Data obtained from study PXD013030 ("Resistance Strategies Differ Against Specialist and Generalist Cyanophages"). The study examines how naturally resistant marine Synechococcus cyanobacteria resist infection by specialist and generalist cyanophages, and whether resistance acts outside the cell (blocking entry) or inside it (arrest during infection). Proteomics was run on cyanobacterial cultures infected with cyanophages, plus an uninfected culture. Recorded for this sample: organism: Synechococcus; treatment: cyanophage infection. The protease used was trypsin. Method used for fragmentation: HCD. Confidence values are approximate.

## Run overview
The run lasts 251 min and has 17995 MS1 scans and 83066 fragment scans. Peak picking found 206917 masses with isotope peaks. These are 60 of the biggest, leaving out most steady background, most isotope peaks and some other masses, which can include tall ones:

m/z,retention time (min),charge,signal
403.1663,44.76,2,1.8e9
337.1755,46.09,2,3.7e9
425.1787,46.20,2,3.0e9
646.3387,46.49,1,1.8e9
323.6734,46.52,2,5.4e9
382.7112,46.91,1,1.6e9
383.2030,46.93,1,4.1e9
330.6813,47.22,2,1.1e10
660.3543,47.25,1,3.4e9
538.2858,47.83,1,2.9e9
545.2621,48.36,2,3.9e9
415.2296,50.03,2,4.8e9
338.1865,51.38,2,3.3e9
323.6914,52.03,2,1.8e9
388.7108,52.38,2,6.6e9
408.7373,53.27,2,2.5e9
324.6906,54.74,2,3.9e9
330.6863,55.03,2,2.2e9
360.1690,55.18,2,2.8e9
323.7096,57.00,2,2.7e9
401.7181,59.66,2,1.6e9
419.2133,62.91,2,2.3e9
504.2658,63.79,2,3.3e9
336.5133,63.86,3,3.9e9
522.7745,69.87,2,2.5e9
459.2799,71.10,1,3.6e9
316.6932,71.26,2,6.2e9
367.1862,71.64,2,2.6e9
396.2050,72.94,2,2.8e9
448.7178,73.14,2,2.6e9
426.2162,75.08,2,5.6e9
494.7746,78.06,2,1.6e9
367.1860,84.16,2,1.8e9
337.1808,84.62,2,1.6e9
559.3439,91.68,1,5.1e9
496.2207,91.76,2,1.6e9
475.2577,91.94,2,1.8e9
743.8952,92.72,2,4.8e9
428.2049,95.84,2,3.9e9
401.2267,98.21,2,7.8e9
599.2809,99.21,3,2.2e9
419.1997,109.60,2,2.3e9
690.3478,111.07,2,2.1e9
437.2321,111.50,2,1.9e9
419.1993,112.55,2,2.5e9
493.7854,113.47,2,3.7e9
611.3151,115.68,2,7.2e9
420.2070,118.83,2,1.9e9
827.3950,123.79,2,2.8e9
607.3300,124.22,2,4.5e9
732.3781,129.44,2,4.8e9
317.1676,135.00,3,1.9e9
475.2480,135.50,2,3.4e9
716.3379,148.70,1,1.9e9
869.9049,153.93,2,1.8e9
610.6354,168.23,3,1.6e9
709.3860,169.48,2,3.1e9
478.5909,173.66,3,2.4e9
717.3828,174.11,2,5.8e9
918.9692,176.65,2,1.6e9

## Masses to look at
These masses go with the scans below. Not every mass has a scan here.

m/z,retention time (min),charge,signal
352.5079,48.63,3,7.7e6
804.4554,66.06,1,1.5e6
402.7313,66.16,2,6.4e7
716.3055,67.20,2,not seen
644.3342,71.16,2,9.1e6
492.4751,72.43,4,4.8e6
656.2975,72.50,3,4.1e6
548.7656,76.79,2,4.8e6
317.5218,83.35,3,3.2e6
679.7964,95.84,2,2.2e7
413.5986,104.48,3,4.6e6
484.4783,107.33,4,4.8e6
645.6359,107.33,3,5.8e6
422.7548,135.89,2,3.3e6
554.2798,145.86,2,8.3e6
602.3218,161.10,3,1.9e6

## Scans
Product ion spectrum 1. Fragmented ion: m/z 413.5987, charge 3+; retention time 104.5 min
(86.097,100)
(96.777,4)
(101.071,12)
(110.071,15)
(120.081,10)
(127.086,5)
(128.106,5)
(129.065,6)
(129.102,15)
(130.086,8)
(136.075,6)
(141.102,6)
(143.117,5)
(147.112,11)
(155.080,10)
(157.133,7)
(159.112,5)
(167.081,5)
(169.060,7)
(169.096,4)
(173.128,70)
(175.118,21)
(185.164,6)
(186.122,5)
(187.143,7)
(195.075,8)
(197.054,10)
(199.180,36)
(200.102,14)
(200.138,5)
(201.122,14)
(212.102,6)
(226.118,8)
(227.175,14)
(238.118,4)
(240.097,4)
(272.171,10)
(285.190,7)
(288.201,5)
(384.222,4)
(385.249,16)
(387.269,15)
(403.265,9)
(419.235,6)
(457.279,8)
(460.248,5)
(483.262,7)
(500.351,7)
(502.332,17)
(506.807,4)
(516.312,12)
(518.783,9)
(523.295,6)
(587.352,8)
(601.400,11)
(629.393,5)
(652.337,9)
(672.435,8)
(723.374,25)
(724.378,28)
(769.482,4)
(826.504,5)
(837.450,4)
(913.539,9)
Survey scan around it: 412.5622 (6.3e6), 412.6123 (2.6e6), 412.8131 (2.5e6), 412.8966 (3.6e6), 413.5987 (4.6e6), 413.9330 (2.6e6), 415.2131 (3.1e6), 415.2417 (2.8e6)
What each peak is:
86.097: Imm-L/I
199.180: a2
502.332: y4
385.249: y7(2+)
129.102: y1-18
201.122: y2-17
227.175: b2
601.400: y5
147.112: y1
913.539: y9
403.265: y3
672.435: y6
457.279: y9(2+)
130.086: y1-17
226.118: internal-GPA
200.138: y2-18
826.504: y8
506.807: y10(2+)
769.482: y7
Proposed sequence: LIVSGPAVVK(cam)AK
Confidence in the match: moderate

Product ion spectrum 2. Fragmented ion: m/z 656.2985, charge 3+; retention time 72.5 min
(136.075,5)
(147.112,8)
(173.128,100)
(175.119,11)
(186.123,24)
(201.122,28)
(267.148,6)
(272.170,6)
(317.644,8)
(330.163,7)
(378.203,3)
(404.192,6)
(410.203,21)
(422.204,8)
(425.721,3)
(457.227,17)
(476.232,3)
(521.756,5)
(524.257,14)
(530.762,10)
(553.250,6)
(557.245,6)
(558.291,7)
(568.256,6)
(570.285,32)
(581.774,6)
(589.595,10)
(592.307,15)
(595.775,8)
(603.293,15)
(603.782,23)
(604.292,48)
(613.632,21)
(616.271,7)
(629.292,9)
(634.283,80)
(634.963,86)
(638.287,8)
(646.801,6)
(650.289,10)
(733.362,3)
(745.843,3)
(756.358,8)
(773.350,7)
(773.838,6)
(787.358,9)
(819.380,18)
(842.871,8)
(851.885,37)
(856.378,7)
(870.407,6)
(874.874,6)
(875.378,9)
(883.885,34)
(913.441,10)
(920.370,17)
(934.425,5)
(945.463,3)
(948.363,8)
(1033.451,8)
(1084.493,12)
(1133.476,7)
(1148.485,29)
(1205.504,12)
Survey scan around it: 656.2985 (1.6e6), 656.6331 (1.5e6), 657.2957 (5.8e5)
What each peak is:
173.128: a2
634.963: p-64(3+)
634.283: y5
851.885: y15-64(2+)
883.885: y15(2+)
570.285: y5-64
1148.485: b10
201.122: b2
186.123: internal-GK
410.203: y7(2+)
920.370: b8
524.257: y9(2+)
1205.504: b11
650.289: p-18(3+)
589.595: y15(3+)
875.378: y15-17(2+)
147.112: y1
1033.451: b9
422.204: y3
317.644: y5(2+)
773.350: b14(2+)
856.378: b8-64
330.163: b3
616.271: y5-18
404.192: y3-18
874.874: y15-18(2+)
581.774: y10(2+)
934.425: y8
745.843: y13(2+)
378.203: y7-64(2+)
Proposed sequence: SIEM(ox)GRDDLDGKPDQM(ox)K
Confidence in the match: very high

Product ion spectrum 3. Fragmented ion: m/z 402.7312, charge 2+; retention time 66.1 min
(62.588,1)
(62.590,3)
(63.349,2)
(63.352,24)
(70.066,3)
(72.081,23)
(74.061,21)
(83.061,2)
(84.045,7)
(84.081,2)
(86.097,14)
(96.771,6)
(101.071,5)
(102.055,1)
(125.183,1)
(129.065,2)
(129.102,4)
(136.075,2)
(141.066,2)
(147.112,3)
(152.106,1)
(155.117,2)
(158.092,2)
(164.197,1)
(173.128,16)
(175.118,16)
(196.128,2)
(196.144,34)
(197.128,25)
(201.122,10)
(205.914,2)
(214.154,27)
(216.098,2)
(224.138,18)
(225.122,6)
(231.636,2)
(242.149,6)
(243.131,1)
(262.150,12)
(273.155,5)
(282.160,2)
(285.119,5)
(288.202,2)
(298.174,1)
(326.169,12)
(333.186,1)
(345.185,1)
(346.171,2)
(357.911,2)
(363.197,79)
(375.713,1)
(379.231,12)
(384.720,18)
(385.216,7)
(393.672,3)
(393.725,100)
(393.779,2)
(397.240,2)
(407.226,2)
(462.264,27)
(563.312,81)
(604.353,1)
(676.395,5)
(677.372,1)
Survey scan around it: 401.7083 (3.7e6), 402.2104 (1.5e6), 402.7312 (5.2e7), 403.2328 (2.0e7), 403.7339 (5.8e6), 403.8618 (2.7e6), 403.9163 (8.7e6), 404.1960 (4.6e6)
What each peak is:
393.725: p-18(2+)
563.312: y5
363.197: y3
462.264: y4
214.154: a2
72.081: Imm-V
74.061: Imm-T
224.138: b2-18
173.128: internal-TV-28
175.118: y1
86.097: Imm-L/I
326.169: b3-17
262.150: y2
201.122: internal-TV
84.045: Imm-Q-17
225.122: b2-17
242.149: b2
101.071: a1
676.395: y6
273.155: y5-18(2+)
282.160: y5(2+)
158.092: y1-17
346.171: y3-17
231.636: y4(2+)
345.185: y3-18
Proposed sequence: QLTVTSR
Confidence in the match: very high

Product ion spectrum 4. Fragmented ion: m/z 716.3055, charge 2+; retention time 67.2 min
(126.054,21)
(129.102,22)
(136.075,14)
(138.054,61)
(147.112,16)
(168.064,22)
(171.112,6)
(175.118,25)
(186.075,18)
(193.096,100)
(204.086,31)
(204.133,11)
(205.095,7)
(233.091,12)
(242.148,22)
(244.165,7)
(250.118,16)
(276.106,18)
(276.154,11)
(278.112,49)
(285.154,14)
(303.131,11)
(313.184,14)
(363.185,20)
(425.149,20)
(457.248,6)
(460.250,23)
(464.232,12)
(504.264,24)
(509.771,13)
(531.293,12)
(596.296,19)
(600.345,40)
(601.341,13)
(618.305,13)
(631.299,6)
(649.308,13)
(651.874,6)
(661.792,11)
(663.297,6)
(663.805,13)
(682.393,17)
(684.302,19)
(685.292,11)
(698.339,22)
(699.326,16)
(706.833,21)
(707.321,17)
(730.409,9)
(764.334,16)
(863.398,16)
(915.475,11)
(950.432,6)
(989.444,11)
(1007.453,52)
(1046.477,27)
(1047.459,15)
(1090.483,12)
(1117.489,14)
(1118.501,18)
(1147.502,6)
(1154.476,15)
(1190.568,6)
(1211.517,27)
What each peak is:
193.096: a1
1007.453: y10
278.112: b2
1211.517: y12
129.102: y1-18
363.185: y3
425.149: b3
684.302: p-64(2+)
863.398: y8
147.112: y1
764.334: y7
250.118: a2
1154.476: y11
136.075: Imm-Y
649.308: y6
464.232: y4
989.444: y10-18
276.154: y2
950.432: y9
631.299: y6-18
Proposed sequence: (cam)-YGM(ox)GSVDNATSEK
Confidence in the match: high

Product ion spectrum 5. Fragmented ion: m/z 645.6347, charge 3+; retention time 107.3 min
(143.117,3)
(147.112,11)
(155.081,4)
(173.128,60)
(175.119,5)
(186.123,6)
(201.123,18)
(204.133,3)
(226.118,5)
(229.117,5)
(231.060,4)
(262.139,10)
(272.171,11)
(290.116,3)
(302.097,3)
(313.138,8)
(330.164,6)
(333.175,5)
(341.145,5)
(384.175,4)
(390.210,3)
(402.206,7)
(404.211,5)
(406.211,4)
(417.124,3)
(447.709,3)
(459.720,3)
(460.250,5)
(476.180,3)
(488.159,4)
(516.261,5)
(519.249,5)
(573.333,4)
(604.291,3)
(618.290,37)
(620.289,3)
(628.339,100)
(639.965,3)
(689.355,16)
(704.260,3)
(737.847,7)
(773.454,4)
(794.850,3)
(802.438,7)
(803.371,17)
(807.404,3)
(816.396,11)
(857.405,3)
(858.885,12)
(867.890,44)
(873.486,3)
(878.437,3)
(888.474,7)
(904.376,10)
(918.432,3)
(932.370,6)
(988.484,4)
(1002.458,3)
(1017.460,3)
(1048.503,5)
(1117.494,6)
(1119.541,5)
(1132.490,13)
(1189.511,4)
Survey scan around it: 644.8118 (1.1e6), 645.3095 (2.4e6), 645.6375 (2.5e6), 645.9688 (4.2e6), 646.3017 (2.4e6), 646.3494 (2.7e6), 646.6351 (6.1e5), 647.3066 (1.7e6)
Relative to scan 2, the neutral mass is about 31.99 Da lighter. Recurring here: that scan's b2, b3 and y1. Shifted by that mass, divided by the ion's charge: scan 2's y15(2+) to 867.890.
What each peak is:
173.128: a2
867.890: y15(2+)
618.290: y5
201.123: b2
803.371: y14(2+)
1132.490: b10
858.885: y15-18(2+)
147.112: y1
904.376: b8
737.847: y13(2+)
402.206: y7(2+)
330.164: b3
186.123: internal-GK
341.145: internal-PDQ
229.117: internal-DL
516.261: y9(2+)
1189.511: b11
406.211: y3
231.060: internal-DD
918.432: y8
1017.460: b9
794.850: y14-17(2+)
459.720: y8(2+)
Proposed sequence: SIEMGRDDLDGKPDQMK
Confidence in the match: very high

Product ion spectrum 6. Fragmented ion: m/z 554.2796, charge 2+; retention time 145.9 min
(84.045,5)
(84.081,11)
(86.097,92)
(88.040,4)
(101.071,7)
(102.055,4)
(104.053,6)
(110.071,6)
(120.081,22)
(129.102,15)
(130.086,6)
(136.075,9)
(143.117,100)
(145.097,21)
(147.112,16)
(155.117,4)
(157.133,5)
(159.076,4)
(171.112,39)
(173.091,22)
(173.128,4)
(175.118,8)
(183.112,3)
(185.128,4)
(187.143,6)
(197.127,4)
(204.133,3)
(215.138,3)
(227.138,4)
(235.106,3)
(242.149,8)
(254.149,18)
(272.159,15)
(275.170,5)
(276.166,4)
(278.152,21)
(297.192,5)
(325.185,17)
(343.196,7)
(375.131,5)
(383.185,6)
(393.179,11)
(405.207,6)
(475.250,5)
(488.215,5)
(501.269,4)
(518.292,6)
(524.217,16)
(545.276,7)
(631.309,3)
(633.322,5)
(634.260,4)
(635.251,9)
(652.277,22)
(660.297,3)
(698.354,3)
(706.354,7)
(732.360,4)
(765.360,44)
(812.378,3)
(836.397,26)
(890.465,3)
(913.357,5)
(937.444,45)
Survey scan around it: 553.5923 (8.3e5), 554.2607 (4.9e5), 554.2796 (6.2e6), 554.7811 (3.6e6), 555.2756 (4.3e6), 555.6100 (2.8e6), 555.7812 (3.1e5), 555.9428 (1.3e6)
What each peak is:
143.117: a2
86.097: Imm-L/I
937.444: y8
765.360: y6
171.112: b2
836.397: y7
173.091: internal-TA
652.277: y5
145.097: internal-TA-28
278.152: y2
254.149: b3-18
325.185: b4-18
524.217: y4
147.112: y1
272.159: b3
129.102: y1-18
84.081: Imm-K-17
393.179: y3
635.251: y5-17
242.149: internal-LQ
545.276: p-18(2+)
101.071: Imm-Q
343.196: b4
130.086: y1-17
383.185: y6(2+)
104.053: Imm-M
187.143: internal-IT-28
375.131: internal-QMD
84.045: Imm-Q-17
157.133: internal-AL-28
488.215: internal-LQMD
634.260: y5-18
197.127: internal-IT-18
185.128: internal-AL
88.040: Imm-D
698.354: b7-17
215.138: internal-IT
Proposed sequence: GITALQMDMK
Confidence in the match: very high

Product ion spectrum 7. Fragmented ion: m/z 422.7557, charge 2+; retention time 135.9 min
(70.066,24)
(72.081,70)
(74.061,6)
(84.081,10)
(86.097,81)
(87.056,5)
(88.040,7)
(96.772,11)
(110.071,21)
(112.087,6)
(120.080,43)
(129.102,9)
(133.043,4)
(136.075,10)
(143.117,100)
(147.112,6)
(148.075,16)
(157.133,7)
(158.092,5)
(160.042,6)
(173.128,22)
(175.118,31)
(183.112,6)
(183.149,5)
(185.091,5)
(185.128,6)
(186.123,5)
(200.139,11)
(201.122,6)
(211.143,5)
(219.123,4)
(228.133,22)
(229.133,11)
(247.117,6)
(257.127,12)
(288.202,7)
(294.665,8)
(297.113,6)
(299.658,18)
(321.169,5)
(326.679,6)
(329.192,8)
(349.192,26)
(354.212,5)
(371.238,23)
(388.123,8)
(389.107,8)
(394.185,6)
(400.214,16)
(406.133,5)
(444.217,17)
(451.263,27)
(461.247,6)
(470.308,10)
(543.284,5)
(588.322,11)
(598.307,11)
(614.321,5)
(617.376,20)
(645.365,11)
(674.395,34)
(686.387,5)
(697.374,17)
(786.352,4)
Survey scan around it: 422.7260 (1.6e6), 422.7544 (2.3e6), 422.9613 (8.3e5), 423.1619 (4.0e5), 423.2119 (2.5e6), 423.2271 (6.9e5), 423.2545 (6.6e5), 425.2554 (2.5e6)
What each peak is:
143.117: a1
86.097: Imm-L/I
72.081: Imm-V
120.080: Imm-F
674.395: y6
175.118: y1
70.066: Imm-P
371.238: y3
228.133: b2
617.376: y5
200.139: a2
470.308: y4
329.192: y6-17(2+)
112.087: Imm-R-17
158.092: y1-17
354.212: y3-17
Proposed sequence: (cam)-LGFVPVR
Confidence in the match: high

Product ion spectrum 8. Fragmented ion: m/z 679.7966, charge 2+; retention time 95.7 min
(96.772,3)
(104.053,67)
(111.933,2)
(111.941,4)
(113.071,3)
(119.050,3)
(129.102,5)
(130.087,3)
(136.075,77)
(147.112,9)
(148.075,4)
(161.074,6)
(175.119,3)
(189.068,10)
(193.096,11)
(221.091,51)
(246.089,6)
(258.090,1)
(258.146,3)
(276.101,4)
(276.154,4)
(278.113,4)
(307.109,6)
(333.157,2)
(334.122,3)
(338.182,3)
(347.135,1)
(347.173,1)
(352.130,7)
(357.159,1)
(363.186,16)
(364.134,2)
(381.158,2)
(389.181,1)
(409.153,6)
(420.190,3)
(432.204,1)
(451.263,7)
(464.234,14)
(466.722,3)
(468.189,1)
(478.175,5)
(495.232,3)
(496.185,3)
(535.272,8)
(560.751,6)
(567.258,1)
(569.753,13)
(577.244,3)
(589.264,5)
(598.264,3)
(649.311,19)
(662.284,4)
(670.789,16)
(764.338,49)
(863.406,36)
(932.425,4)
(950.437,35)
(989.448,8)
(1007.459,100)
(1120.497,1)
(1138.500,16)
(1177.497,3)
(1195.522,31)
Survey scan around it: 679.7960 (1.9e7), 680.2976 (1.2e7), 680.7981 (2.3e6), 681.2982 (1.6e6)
Compared with scan 4, the neutral mass is about 73.02 Da lighter. Shared peaks include scan 4's y2, y3, y4, y6, y7, y8, y9 and y10. Shifted by that mass: that scan's b3 to 352.130, y12 to 1138.500 (y11 here).
What each peak is:
1007.459: y10
136.075: Imm-Y
104.053: Imm-M
221.091: b2
764.338: y7
863.406: y8
950.437: y9
1195.522: y12
649.311: y6
1138.500: y11
670.789: p-18(2+)
363.186: y3
464.234: y4
569.753: y11(2+)
193.096: a2
189.068: internal-GM
147.112: y1
989.448: y10-18
535.272: y5
352.130: b3
560.751: y11-18(2+)
161.074: internal-GM-28
409.153: b4
246.089: internal-GMG
129.102: y1-18
478.175: b5-18
589.264: y12-18(2+)
276.154: y2
276.101: internal-MGS
932.425: y9-18
258.146: y2-18
598.264: y12(2+)
577.244: b6-18
466.722: y9-18(2+)
496.185: b5
130.087: y1-17
495.232: y10-18(2+)
334.122: b3-18
381.158: a4
258.090: internal-MGS-18
468.189: a5
432.204: y8(2+)
1120.497: y11-18
Proposed sequence: YGMGSVDNATSEK
Confidence in the match: very high

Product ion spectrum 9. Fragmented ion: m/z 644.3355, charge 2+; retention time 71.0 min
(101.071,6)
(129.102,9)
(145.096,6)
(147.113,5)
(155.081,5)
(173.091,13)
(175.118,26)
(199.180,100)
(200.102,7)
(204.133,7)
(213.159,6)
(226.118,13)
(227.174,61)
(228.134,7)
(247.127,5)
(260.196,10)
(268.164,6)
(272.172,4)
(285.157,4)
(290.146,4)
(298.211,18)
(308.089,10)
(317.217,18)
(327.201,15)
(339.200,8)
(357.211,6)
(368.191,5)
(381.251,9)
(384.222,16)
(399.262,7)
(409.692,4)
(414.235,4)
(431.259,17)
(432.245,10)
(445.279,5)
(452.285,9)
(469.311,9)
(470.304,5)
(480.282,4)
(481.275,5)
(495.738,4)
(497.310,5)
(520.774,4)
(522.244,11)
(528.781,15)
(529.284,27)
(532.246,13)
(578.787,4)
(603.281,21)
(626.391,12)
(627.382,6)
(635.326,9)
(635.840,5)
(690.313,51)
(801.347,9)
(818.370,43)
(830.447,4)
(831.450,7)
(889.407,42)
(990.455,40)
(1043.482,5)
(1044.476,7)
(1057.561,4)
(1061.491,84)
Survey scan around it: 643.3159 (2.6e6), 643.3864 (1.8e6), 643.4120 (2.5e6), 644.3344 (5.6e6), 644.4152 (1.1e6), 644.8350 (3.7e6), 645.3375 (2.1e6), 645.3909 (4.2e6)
What each peak is:
199.180: a2
1061.491: y10
227.174: b2
690.313: y6
818.370: y7
889.407: y8
990.455: y9
175.118: y1
603.281: y5
298.211: b3
532.246: y4
173.091: internal-AT
522.244: y10-18(2+)
635.326: p-18(2+)
381.251: b4-18
452.285: b5-18
801.347: y7-17
200.102: internal-AQ
399.262: b4
357.211: internal-IATA
145.096: internal-AT-28
101.071: Imm-Q
1043.482: y10-18
155.081: internal-AT-18
409.692: y7(2+)
578.787: y11-18(2+)
290.146: y2
Proposed sequence: LIATAQSANQDR
Confidence in the match: very high

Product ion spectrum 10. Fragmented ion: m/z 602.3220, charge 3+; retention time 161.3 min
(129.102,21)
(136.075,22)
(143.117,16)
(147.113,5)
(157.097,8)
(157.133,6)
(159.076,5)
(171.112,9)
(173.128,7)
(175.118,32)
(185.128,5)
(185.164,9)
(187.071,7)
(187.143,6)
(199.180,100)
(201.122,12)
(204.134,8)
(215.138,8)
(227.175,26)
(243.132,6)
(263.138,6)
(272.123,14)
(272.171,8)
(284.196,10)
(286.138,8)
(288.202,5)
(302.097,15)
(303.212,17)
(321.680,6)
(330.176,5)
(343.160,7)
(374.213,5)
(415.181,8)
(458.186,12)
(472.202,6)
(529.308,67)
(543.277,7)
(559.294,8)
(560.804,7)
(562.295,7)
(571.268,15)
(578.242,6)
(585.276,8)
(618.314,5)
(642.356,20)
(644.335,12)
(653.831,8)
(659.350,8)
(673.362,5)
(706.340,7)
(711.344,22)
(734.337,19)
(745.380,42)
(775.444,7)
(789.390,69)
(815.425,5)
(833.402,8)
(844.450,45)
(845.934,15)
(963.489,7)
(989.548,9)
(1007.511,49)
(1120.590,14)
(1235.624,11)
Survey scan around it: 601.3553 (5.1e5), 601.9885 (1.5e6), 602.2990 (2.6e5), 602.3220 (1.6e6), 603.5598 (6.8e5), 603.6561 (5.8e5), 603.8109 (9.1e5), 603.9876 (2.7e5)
What each peak is: no assignments
Proposed sequence: no reliable match

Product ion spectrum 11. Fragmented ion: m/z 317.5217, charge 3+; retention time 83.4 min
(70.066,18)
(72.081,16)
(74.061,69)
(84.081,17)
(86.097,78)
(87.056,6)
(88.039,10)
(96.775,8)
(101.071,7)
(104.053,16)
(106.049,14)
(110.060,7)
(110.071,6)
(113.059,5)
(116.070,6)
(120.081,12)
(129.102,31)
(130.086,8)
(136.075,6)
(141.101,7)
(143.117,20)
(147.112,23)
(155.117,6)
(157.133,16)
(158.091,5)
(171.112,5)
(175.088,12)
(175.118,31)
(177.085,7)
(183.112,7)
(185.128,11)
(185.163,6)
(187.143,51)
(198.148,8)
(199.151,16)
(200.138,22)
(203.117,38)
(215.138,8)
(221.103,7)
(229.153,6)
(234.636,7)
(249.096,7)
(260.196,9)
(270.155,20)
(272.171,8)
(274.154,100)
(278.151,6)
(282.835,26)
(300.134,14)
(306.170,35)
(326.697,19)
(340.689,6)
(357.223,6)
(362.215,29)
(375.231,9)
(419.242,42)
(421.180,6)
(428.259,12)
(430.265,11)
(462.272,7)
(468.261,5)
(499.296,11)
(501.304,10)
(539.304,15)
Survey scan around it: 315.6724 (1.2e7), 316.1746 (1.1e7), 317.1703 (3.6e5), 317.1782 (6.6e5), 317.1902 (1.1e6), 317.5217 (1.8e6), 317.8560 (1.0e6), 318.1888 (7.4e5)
What each peak is:
86.097: Imm-L/I
175.118: y1
362.215: y6(2+)
200.138: a2
270.155: y4(2+)
326.697: y5(2+)
72.081: Imm-V
539.304: y4
234.636: y3(2+)
87.056: a1
110.071: Imm-H
468.261: y3
158.091: y1-17
Proposed sequence: NIALAH(cam)VR
Confidence in the match: moderate

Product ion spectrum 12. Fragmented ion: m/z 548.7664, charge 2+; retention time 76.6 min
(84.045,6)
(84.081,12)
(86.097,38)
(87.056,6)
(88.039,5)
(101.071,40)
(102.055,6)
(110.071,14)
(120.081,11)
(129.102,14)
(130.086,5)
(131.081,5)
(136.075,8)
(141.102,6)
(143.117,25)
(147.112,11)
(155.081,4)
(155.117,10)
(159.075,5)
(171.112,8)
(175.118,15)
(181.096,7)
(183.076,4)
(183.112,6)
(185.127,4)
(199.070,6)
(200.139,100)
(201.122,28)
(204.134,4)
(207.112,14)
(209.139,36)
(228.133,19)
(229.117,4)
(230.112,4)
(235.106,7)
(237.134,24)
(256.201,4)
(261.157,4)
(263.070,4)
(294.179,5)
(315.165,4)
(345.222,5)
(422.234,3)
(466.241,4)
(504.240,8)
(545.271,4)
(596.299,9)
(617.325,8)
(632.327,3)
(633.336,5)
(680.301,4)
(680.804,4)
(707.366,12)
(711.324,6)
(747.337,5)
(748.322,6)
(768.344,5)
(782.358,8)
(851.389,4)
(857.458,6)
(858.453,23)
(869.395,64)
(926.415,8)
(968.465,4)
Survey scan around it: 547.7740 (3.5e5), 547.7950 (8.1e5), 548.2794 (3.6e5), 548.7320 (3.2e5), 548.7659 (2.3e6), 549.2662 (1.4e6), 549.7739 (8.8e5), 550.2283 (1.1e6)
What each peak is: no assignments
Proposed sequence: none found

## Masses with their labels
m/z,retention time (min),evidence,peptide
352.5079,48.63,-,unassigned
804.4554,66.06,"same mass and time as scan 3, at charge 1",QLTVTSR
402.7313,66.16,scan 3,QLTVTSR
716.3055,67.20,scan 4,(cam)-YGM(ox)GSVDNATSEK
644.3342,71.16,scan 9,LIATAQSANQDR
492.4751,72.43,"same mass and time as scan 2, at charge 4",SIEM(ox)GRDDLDGKPDQM(ox)K
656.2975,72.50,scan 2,SIEM(ox)GRDDLDGKPDQM(ox)K
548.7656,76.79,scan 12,unassigned
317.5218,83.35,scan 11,NIALAH(cam)VR (uncertain)
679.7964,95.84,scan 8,YGMGSVDNATSEK
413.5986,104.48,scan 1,LIVSGPAVVK(cam)AK (uncertain)
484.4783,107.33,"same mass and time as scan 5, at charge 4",SIEMGRDDLDGKPDQMK
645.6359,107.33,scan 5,SIEMGRDDLDGKPDQMK
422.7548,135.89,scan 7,(cam)-LGFVPVR
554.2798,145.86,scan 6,GITALQMDMK
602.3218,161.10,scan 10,unassigned